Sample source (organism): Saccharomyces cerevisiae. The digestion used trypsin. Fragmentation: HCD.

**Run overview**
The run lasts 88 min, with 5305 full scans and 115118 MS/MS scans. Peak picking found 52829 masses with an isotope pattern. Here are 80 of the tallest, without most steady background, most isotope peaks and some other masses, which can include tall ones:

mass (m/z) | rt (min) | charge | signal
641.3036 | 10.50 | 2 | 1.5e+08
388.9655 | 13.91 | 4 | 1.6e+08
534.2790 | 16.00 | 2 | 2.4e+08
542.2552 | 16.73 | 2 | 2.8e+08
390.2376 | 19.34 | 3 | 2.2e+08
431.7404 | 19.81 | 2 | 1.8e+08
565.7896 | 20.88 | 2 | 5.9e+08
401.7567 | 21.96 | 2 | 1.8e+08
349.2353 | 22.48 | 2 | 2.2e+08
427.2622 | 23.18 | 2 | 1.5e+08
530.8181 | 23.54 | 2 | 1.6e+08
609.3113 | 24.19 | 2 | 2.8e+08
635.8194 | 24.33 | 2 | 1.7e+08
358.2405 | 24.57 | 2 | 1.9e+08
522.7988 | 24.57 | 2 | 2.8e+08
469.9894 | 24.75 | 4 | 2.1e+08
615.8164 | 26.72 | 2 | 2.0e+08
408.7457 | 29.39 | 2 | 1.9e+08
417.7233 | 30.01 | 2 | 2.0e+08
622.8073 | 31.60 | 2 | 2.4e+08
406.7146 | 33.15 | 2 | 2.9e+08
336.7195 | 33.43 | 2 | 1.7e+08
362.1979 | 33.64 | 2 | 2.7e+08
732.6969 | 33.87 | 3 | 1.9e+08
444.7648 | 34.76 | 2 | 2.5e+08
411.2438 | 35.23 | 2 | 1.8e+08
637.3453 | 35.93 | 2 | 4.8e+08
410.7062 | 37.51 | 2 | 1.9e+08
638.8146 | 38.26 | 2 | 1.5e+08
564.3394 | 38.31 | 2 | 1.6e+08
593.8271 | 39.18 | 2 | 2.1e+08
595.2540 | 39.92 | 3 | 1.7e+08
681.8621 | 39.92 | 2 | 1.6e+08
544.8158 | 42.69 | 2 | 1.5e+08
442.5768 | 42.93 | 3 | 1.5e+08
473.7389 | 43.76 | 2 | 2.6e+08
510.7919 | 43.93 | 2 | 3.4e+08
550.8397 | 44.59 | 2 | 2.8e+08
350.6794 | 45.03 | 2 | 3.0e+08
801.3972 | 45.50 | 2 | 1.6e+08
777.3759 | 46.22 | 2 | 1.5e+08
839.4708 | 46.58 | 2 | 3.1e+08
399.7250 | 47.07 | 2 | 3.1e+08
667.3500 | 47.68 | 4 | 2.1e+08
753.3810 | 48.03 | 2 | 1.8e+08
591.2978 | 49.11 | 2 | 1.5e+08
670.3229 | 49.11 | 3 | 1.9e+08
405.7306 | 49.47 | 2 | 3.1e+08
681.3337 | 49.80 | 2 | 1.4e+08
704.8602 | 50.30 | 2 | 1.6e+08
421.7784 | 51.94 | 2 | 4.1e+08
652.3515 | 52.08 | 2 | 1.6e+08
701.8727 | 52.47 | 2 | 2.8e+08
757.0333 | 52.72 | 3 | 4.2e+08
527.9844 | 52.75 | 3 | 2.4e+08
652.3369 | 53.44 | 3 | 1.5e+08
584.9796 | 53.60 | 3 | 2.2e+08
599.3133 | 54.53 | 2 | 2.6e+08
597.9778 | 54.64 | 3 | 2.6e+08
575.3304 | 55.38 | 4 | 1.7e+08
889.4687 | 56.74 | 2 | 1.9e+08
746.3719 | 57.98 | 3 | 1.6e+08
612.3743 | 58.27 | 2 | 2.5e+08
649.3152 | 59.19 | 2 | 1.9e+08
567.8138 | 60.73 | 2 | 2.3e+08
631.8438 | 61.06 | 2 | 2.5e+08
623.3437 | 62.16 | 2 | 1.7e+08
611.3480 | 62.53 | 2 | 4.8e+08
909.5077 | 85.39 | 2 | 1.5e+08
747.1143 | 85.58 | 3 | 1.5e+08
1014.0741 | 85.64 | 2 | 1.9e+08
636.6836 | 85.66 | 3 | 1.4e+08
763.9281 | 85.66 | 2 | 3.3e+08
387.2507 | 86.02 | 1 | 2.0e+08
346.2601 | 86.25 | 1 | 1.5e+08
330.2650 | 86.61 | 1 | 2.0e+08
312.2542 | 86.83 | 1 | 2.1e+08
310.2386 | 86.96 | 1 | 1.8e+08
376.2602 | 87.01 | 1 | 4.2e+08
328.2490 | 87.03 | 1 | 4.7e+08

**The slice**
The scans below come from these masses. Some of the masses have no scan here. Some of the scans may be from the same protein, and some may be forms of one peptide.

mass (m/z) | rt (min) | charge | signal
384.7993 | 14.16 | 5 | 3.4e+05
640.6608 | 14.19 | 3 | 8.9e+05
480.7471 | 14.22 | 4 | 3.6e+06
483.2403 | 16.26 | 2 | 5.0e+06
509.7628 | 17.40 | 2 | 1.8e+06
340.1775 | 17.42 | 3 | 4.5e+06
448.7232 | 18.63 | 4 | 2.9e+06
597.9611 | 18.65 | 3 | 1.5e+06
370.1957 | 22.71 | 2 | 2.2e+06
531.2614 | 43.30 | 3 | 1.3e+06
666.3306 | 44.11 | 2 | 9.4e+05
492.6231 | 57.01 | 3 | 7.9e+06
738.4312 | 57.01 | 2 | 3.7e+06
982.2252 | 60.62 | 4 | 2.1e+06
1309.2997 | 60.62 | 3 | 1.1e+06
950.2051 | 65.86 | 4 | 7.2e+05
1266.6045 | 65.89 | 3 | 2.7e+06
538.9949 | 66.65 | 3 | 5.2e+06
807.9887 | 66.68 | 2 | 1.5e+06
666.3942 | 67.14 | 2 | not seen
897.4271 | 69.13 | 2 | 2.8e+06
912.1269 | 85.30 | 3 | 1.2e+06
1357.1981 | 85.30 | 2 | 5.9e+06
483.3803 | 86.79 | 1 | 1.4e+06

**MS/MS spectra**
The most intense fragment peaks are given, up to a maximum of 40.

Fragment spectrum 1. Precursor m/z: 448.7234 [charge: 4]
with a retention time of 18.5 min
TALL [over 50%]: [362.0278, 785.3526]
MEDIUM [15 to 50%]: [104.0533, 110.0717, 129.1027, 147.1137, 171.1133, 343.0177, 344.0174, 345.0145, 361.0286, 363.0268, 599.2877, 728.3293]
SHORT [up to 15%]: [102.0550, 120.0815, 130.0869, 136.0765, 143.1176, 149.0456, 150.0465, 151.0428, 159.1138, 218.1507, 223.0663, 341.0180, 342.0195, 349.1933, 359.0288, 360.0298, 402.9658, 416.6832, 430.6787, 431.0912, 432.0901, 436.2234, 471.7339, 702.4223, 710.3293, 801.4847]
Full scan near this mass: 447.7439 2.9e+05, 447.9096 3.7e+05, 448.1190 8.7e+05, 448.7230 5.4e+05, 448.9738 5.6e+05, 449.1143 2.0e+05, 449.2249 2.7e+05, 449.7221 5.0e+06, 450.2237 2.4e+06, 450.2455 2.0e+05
Matched peaks: imm(E) at 102.0550, imm(M) at 104.0533, imm(H) at 110.0717, y1-H2O+ at 129.1027, y1-NH3+ at 130.0869, y1+ at 147.1137, y6+ at 702.4223, y7+ at 801.4847
Possible peptides:
1. MPGHMGNEHVTIQNVK (60%)
2. none of these (40%)
Apparently also in the isolation window: LGEYSMAK (2+), giving b2+ at 171.1133, y2+ at 218.1507, y3+ at 349.1933, y4+ at 436.2234, y5+ at 599.2877, y6+ at 728.3293, y7+ at 785.3526

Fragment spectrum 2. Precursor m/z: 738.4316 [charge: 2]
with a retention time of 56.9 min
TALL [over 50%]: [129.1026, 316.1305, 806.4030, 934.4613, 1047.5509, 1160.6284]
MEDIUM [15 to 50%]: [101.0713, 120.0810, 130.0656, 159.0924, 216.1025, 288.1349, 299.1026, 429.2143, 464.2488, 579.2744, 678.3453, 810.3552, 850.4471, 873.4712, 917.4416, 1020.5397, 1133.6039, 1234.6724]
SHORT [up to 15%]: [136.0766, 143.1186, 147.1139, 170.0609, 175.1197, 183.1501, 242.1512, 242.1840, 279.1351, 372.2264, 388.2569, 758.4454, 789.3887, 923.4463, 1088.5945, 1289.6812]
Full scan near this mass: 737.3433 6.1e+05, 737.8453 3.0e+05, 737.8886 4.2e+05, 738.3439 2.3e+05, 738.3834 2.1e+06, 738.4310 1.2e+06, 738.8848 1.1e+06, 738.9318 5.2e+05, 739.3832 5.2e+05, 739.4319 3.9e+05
Matched peaks: imm(Q) at 101.0713, imm(F) at 120.0810, y1-H2O+ at 129.1026, y1+ at 147.1139, b2+ at 242.1840, y3+ at 388.2569, y6+ at 758.4454, y7+ at 873.4712, y8+ at 1020.5397, b9+ at 1088.5945, y10+ at 1234.6724
Possible peptides:
1. KLTLFDQLELQK (99%)
Apparently also in the isolation window: WELLQQVDTSTR (2+), giving y1+ at 175.1197, b2+ at 316.1305, b3+ at 429.2143, y4+ at 464.2488, y5+ at 579.2744, y6+ at 678.3453, y7+ at 806.4030, y8+ at 934.4613, y9+ at 1047.5509, y10+ at 1160.6284, y11+ at 1289.6812

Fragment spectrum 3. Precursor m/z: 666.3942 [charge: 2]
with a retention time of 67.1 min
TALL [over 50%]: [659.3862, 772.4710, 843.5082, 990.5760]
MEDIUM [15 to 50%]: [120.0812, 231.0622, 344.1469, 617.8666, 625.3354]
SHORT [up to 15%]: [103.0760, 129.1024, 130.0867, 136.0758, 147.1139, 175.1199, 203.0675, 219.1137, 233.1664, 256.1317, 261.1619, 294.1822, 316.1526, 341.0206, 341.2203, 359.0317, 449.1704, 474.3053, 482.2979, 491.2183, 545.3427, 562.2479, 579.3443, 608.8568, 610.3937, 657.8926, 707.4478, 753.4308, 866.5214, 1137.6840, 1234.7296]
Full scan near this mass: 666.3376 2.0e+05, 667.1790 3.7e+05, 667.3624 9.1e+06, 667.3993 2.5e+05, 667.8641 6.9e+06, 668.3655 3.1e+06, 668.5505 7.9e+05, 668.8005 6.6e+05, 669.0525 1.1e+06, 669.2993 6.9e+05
Matched peaks: imm(F) at 120.0812, y1-H2O+ at 129.1024, y1-NH3+ at 130.0867, y1+ at 147.1139, internal PGT at 256.1317, y2+ at 294.1822, internal PGTLL at 482.2979, b6+ at 579.3443, y11-H2O++ at 608.8568, internal PGTLLK at 610.3937, y11++ at 617.8666, y5+ at 625.3354, b7+ at 707.4478, y6+ at 753.4308, y7+ at 866.5214, y10+ at 1137.6840, y11+ at 1234.7296
Possible peptides:
1. PPGTLLKPSFFK (99%)

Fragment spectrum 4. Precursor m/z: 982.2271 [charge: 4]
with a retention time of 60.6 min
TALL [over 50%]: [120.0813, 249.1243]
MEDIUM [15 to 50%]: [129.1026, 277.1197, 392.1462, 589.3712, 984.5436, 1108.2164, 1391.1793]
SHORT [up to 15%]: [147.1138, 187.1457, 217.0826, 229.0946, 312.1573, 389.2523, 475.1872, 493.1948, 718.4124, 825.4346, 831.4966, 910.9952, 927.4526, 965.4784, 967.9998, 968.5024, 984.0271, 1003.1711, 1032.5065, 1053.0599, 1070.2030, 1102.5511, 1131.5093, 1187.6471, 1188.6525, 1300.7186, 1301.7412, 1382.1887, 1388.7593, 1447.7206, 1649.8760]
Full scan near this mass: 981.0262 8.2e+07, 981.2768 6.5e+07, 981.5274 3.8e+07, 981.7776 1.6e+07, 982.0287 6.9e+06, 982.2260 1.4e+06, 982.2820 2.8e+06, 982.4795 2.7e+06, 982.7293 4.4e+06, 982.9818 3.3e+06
Matched peaks: imm(F) at 120.0813, y1-H2O+ at 129.1026, y1+ at 147.1138, internal DT at 217.0826, internal NN at 229.0946, a2+ at 249.1243, b2+ at 277.1197, y3+ at 389.2523, b3+ at 392.1462, b4-H2O+ at 475.1872, b4+ at 493.1948, y5+ at 589.3712, y6+ at 718.4124, y7+ at 831.4966, y10+ at 1187.6471, y10+ isotope at 1188.6525, y11+ at 1300.7186
Possible peptides:
1. FEDTLNNSLLSDDDKDAVDGISSSSLNNQIESLNKK (90%)

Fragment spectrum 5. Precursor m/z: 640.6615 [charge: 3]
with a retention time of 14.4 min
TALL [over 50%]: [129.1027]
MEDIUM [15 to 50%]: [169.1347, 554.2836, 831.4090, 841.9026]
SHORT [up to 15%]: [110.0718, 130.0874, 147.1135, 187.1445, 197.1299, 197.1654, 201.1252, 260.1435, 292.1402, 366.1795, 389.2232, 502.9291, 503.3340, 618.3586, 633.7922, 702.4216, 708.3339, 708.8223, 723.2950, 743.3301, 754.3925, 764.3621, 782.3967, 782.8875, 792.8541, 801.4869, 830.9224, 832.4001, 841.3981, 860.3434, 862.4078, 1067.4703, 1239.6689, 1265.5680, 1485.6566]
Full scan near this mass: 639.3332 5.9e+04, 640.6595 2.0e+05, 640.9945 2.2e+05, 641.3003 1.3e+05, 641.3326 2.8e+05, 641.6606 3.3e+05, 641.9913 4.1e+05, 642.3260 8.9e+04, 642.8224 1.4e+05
Matched peaks: imm(H) at 110.0718, y1-H2O+ at 129.1027, y1-NH3+ at 130.0874, y1+ at 147.1135, b2+ at 260.1435, y15+++ at 554.2836, y6+ at 702.4216, b13-NH3++ at 708.3339, y14++ at 782.3967, y7+ at 801.4869, y15++ at 830.9224
Possible peptides:
1. KMPGHMGNEHVTIQNVK (90%)

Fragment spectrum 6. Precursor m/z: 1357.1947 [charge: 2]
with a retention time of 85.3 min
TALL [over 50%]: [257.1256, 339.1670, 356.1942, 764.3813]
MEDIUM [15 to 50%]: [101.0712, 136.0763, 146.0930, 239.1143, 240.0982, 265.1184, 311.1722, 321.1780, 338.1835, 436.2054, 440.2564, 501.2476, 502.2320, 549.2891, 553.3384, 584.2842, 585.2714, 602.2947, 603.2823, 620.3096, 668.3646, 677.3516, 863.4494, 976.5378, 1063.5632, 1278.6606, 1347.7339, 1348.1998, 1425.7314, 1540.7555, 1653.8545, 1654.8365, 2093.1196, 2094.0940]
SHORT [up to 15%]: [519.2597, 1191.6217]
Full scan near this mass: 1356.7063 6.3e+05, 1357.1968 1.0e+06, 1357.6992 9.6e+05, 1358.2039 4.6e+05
Matched peaks: a1+ at 101.0712, imm(Y) at 136.0763, b2-H2O+ at 239.1143, b2-NH3+ at 240.0982, b2+ at 257.1256, internal YT at 265.1184, y3+ at 321.1780, b3-H2O+ at 338.1835, b3-NH3+ at 339.1670, b3+ at 356.1942, y4+ at 436.2054, b4-H2O+ at 501.2476, b4-NH3+ at 502.2320, b4+ at 519.2597, y5+ at 549.2891, internal PLTQI at 553.3384, b5-H2O+ at 602.2947, b5-NH3+ at 603.2823, b5+ at 620.3096, internal PLTQID at 668.3646, y6+ at 677.3516, y7+ at 764.3813, y8+ at 863.4494, y9+ at 976.5378, y10+ at 1063.5632, y11+ at 1191.6217, y12+ at 1278.6606, y13+ at 1425.7314, y14+ at 1540.7555, y15+ at 1653.8545
Possible peptides:
1. QQVYTPLTQIDFSQSLVSQLDSSK selected as M+1 (90%)
2. QQVYTPLTQ(+0.98)IDFSQSLVSQLDSSK (10%)
The 1 Da shift has two readings: isotope or deamidation.

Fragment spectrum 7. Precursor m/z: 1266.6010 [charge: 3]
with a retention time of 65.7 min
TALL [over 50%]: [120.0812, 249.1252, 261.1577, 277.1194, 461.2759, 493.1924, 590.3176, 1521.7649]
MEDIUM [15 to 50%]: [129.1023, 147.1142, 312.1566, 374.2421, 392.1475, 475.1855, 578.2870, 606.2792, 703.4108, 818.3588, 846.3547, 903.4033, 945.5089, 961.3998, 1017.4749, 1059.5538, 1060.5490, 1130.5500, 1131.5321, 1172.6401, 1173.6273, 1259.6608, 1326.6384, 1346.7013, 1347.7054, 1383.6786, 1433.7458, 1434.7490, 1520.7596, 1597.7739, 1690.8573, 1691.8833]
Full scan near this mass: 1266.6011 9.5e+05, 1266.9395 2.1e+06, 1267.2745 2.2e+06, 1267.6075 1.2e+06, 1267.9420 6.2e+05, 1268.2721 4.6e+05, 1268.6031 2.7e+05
Relative to scan 4, the neutral mass is about 128.10 Da lighter. Recurring here: scan 4's b2+, b3+, b4+ and y1+. Shifted by that mass: that scan's y3+ to 261.1577 (y2+ here), y5+ to 461.2759 (y4+ here), y6+ to 590.3176 (y5+ here), y7+ to 703.4108 (y6+ here), y10+ to 1059.5538 (y9+ here).
Matched peaks: imm(F) at 120.0812, y1-H2O+ at 129.1023, y1+ at 147.1142, a2+ at 249.1252, y2+ at 261.1577, b2+ at 277.1194, y3+ at 374.2421, b3+ at 392.1475, y4+ at 461.2759, b4-H2O+ at 475.1855, b4+ at 493.1924, a5+ at 578.2870, y5+ at 590.3176, b5+ at 606.2792, y6+ at 703.4108, b16-NH3++ at 903.4033, y8+ at 945.5089, b9-NH3+ at 1017.4749, y9+ at 1059.5538, y9+ isotope at 1060.5490, b10-NH3+ at 1130.5500, y10+ at 1172.6401, y11+ at 1259.6608, y12+ at 1346.7013, y12+ isotope at 1347.7054, y13+ at 1433.7458, y13+ isotope at 1434.7490, y14+ at 1520.7596, y16+ at 1690.8573
Possible peptides:
1. FEDTLNNSLLSDDDKDAVDGISSSSLNNQIESLNK (99%)

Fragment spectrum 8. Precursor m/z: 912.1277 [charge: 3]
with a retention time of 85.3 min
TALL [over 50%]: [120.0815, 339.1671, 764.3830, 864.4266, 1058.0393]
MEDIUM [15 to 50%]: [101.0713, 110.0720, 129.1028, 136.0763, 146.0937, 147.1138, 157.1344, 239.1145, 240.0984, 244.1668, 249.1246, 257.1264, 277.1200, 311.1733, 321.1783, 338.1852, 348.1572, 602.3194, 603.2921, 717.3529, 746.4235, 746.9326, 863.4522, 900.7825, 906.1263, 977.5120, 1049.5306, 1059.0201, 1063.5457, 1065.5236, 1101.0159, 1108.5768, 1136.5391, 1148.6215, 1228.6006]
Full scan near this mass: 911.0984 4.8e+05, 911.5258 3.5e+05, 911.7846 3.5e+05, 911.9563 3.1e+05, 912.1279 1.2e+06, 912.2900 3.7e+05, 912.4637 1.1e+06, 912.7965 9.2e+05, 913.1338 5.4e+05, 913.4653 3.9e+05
Matched peaks: a1+ at 101.0713, imm(F) at 120.0815, y1-H2O+ at 129.1028, imm(Y) at 136.0763, y1+ at 147.1138, b2-H2O+ at 239.1145, b2-NH3+ at 240.0984, b2+ at 257.1264, y3+ at 321.1783, b3-H2O+ at 338.1852, b3-NH3+ at 339.1671, y7+ at 764.3830, y8+ at 863.4522, prec-H2O+++ at 906.1263, y19-NH3++ at 1049.5306, y19++ at 1058.0393
Possible peptides:
1. QQVYTPLTQIDFSQSLVSQLDSSK plus a sodium ion in place of a proton (+21.982 Da), site not determined (40%)
2. none of these (60%)

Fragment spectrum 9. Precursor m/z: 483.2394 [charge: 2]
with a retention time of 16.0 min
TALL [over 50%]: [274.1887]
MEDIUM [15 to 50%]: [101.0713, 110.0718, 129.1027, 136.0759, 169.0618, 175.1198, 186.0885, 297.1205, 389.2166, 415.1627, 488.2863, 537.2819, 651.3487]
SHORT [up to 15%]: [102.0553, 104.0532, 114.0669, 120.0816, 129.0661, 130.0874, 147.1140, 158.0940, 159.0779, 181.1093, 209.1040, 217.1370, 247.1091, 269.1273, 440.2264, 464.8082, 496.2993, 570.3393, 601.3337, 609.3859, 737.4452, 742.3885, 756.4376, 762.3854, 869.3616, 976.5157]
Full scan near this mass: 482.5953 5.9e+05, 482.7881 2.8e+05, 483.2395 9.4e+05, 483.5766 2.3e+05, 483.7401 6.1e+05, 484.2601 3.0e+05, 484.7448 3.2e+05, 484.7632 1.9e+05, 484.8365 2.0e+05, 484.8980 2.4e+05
Matched peaks: imm(Q) at 101.0713, a1+ at 102.0553, imm(Y) at 136.0759, y1-NH3+ at 158.0940, a2+ at 159.0779, b2-H2O+ at 169.0618, y1+ at 175.1198, internal GQ at 186.0885, y2+ at 274.1887, b3-H2O+ at 297.1205, y3+ at 389.2166, y4+ at 488.2863, y5+ at 651.3487, y6-NH3+ at 762.3854
Possible peptides:
1. EGQYVDVR (99%)

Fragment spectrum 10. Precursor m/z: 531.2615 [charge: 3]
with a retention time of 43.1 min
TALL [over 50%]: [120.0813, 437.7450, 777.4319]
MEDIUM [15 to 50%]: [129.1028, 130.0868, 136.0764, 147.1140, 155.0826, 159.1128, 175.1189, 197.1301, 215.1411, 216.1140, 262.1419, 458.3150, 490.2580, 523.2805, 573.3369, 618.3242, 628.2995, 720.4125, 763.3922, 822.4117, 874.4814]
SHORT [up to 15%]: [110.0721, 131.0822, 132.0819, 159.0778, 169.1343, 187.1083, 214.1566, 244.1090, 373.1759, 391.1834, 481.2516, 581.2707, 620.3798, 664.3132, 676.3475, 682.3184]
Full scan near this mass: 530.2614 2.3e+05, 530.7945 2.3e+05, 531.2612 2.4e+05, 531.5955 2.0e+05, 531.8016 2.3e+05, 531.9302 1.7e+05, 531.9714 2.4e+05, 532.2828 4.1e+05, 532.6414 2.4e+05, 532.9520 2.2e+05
Matched peaks: imm(H) at 110.0721, imm(F) at 120.0813, y1-H2O+ at 129.1028, y1-NH3+ at 130.0868, y1+ at 147.1140, y2+ at 262.1419, y3-H2O+ at 373.1759, y3+ at 391.1834, y4+ at 490.2580, b5+ at 581.2707, b6-H2O+ at 664.3132, y6+ at 676.3475, b6+ at 682.3184, y7+ at 763.3922
Possible peptides:
1. N(+0.98)NTHLTFSSVVEDK (55%)
2. NN(+0.98)THLTFSSVVEDK (40%)
The peaks do not settle the modification site.

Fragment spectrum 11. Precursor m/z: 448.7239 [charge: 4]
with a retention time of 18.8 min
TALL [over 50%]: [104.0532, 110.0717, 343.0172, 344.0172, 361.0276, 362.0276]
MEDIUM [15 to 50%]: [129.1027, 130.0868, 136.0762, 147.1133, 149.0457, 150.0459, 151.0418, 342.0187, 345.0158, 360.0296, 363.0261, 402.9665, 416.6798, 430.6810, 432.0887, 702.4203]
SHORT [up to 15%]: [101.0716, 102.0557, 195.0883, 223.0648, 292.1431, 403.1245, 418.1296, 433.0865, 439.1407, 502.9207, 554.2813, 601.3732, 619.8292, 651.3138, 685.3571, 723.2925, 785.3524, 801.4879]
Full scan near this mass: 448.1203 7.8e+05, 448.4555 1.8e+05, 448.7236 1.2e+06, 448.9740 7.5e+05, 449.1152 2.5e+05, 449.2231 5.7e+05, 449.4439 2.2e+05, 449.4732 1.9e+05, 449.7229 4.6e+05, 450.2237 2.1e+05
Relative to scan 5, this peptide measures about 128.10 Da lighter. The peaks in common include scan 5's y1+, y6+, y7+ and y15+++.
Matched peaks: imm(Q) at 101.0716, imm(E) at 102.0557, imm(M) at 104.0532, imm(H) at 110.0717, y1-H2O+ at 129.1027, y1-NH3+ at 130.0868, y1+ at 147.1133, internal PGH at 292.1431, y13+++ at 502.9207, y15+++ at 554.2813, y5+ at 601.3732, y11++ at 619.8292, y12++ at 685.3571, y6+ at 702.4203, y7+ at 801.4879
Possible peptides:
1. MPGHMGNEHVTIQNVK (99%)

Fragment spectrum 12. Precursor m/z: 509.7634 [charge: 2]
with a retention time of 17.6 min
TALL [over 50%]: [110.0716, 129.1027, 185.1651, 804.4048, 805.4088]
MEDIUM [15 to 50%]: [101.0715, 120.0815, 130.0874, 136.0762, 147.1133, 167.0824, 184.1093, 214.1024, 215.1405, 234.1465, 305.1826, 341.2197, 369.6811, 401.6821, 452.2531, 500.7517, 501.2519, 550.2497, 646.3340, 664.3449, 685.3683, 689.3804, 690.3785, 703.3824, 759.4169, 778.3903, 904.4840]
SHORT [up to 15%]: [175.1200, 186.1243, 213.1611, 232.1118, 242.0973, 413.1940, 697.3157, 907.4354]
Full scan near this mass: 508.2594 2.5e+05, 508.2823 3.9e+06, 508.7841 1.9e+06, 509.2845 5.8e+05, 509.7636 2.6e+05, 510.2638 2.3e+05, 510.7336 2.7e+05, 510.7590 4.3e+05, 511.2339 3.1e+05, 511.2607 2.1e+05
Matched peaks: a1+ at 101.0715, imm(H) at 110.0716, imm(F) at 120.0815, y1-H2O+ at 129.1027, y1-NH3+ at 130.0874, y1+ at 147.1133, a2+ at 232.1118, y2+ at 234.1465, b2-H2O+ at 242.0973, y3+ at 305.1826, internal GHFA at 413.1940, y4+ at 452.2531, prec-H2O++ at 500.7517, prec-NH3++ at 501.2519, b5-NH3+ at 550.2497, y6+ at 646.3340, b6-NH3+ at 697.3157, y7+ at 759.4169
Possible peptides:
1. QMLGHFASK (99%)

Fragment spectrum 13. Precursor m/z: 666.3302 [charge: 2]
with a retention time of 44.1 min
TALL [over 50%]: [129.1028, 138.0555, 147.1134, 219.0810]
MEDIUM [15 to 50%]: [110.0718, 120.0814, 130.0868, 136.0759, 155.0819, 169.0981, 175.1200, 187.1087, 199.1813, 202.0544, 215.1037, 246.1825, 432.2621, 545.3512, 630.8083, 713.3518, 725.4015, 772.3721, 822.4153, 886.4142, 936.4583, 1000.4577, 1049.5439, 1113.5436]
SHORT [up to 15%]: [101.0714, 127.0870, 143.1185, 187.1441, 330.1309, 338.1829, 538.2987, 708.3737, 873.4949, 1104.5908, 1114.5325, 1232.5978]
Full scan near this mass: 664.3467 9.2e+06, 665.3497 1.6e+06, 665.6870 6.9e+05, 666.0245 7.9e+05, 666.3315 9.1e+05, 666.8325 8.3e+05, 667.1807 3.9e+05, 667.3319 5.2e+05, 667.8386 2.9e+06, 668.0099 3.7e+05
Matched peaks: y1-H2O+ at 129.1028, y1-NH3+ at 130.0868, y1+ at 147.1134, a2+ at 187.1087, b2+ at 215.1037, y2+ at 246.1825, b3+ at 330.1309, y3+ at 432.2621, y4+ at 545.3512, y7+ at 873.4949
Possible peptides:
1. VDDENN(+0.98)VIWVK (50%)
2. VDDEN(+0.98)NVIWVK (45%)
The peaks do not settle the modification site.

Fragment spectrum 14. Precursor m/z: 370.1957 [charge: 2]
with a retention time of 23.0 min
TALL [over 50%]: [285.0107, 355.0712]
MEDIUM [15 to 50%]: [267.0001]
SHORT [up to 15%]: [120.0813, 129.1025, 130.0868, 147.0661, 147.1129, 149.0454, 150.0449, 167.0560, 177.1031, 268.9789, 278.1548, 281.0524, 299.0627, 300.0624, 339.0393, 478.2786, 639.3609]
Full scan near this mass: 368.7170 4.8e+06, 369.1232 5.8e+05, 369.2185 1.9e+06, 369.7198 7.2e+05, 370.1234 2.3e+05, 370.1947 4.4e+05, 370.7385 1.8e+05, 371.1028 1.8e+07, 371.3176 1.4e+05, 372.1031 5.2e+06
Matched peaks: imm(F) at 120.0813, y1-H2O+ at 129.1025, y1-NH3+ at 130.0868, y1+ at 147.1129, a2+ at 177.1031, y2+ at 278.1548
Possible peptides:
1. GFTGVMK (85%)
2. none of these (15%)

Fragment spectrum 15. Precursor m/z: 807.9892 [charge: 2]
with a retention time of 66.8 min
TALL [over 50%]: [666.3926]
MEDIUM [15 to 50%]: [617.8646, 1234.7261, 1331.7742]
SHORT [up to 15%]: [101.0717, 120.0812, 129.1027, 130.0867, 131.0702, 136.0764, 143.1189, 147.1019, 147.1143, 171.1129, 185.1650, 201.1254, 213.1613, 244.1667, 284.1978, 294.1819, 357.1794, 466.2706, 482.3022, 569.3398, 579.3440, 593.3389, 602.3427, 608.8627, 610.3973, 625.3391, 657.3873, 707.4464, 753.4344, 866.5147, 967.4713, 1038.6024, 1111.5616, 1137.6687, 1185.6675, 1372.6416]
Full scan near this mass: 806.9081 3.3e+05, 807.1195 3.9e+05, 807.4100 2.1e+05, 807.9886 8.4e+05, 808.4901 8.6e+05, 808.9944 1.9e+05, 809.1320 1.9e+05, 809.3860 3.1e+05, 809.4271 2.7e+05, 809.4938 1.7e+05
Against scan 3, this peptide measures about 283.19 Da heavier. Recurring here: that scan's y1+, y2+, y5+, y6+, y7+, y10+, y11+ and y11++.
Matched peaks: imm(F) at 120.0812, y1-H2O+ at 129.1027, y1-NH3+ at 130.0867, a2+ at 143.1189, y1+ at 147.1143, b2+ at 171.1129, b3+ at 284.1978, y2+ at 294.1819, internal PPGTL at 466.2706, internal PGTLL at 482.3022, y10++ at 569.3398, y11-H2O++ at 608.8627, internal PGTLLK at 610.3973, y11++ at 617.8646, y5+ at 625.3391, y12-H2O++ at 657.3873, y12++ at 666.3926, y6+ at 753.4344, y7+ at 866.5147, y10+ at 1137.6687, y11+ at 1234.7261, y12+ at 1331.7742
Possible peptides:
1. GLIPPGTLLKPSFFK (99%)

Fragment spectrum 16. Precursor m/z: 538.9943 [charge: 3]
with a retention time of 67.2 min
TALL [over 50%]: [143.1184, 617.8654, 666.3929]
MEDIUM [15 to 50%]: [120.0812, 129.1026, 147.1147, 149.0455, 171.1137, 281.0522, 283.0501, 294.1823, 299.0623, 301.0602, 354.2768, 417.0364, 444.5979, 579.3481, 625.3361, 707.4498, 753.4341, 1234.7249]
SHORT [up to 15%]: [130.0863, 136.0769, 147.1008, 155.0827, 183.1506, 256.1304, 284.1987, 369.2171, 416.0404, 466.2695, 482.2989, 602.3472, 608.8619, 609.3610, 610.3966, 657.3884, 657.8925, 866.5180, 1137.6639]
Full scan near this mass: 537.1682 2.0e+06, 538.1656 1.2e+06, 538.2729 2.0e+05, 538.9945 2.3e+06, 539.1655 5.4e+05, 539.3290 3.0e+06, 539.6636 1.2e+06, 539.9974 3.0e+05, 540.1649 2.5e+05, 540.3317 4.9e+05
Same neutral mass as scan 15, in a different charge state and at about the same time. Recurring here: scan 15's y2+, y5+, y6+, y7+, y10+, y11+, y11++ and y12++.
Matched peaks: imm(F) at 120.0812, y1-H2O+ at 129.1026, y1-NH3+ at 130.0863, a2+ at 143.1184, y1+ at 147.1147, internal PG at 155.0827, b2+ at 171.1137, y4-NH3++ at 256.1304, b3+ at 284.1987, y2+ at 294.1823, internal PGTL at 369.2171, y12+++ at 444.5979, internal PPGTL at 466.2695, internal PGTLL at 482.2989, b12-NH3++ at 579.3481, y11-H2O++ at 608.8619, y11-H2O++ isotope at 609.3610, internal PGTLLK at 610.3966, y11++ at 617.8654, y5+ at 625.3361, y12-H2O++ at 657.3884, y12-H2O++ isotope at 657.8925, y12++ at 666.3929, y6+ at 753.4341, y7+ at 866.5180, y10+ at 1137.6639, y11+ at 1234.7249
Possible peptides:
1. GLIPPGTLLKPSFFK (99%)

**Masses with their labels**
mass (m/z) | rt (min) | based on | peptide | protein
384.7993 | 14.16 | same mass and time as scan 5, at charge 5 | KMPGHMGNEHVTIQNVK | MRPL9
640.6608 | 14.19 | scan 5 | KMPGHMGNEHVTIQNVK | MRPL9
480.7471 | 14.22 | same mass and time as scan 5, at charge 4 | KMPGHMGNEHVTIQNVK | MRPL9
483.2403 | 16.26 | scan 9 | EGQYVDVR | MRPL9
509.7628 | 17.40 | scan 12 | QMLGHFASK | MRPL9
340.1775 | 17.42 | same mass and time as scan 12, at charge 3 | QMLGHFASK | MRPL9
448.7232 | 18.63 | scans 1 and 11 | MPGHMGNEHVTIQNVK | MRPL9
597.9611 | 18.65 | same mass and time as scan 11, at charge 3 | MPGHMGNEHVTIQNVK | MRPL9
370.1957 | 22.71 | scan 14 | GFTGVMK | MRPL9
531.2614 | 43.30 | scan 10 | N(+0.98)NTHLTFSSVVEDK (site uncertain) | MRPS18
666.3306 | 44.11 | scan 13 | VDDENN(+0.98)VIWVK (site uncertain) | MRPL9
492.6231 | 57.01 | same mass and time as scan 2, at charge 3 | KLTLFDQLELQK | MIC19
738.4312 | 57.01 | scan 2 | KLTLFDQLELQK | MIC19
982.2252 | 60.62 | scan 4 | FEDTLNNSLLSDDDKDAVDGISSSSLNNQIESLNKK | MIC19
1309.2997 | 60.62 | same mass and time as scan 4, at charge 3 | FEDTLNNSLLSDDDKDAVDGISSSSLNNQIESLNKK | MIC19
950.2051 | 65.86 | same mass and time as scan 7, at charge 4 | FEDTLNNSLLSDDDKDAVDGISSSSLNNQIESLNK | MIC19
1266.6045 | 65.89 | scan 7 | FEDTLNNSLLSDDDKDAVDGISSSSLNNQIESLNK | MIC19
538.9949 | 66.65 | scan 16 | GLIPPGTLLKPSFFK | MRPL9
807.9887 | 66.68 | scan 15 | GLIPPGTLLKPSFFK | MRPL9
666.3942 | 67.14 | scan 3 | PPGTLLKPSFFK | MRPL9
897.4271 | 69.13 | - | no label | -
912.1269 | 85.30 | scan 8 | QQVYTPLTQIDFSQSLVSQLDSSK with a sodium ion in place of a proton (+21.982 Da) (unlocalised) (only a guess) | MIC19, if the peptide is right
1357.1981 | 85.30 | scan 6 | QQVYTPLTQIDFSQSLVSQLDSSK selected as M+1 | MIC19
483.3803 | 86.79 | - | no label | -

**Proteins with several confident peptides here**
- Scans 2, 4, 6 and 7: 4 peptides of MICOS complex subunit MIC19 (MIC19, P43594). These scans cover residues 15-38 and 71-117 of its 170 residues. Scan 8 may belong here too.
- Scans 3, 5, 9, 11, 12, 13, 14, 15 and 16: 8 peptides of Large ribosomal subunit protein uL3m (MRPL9, P31334). These scans cover residues 121-129, 147-169, 176-182, 219-235 and 239-249 of its 269 residues. Scan 1 may belong here too.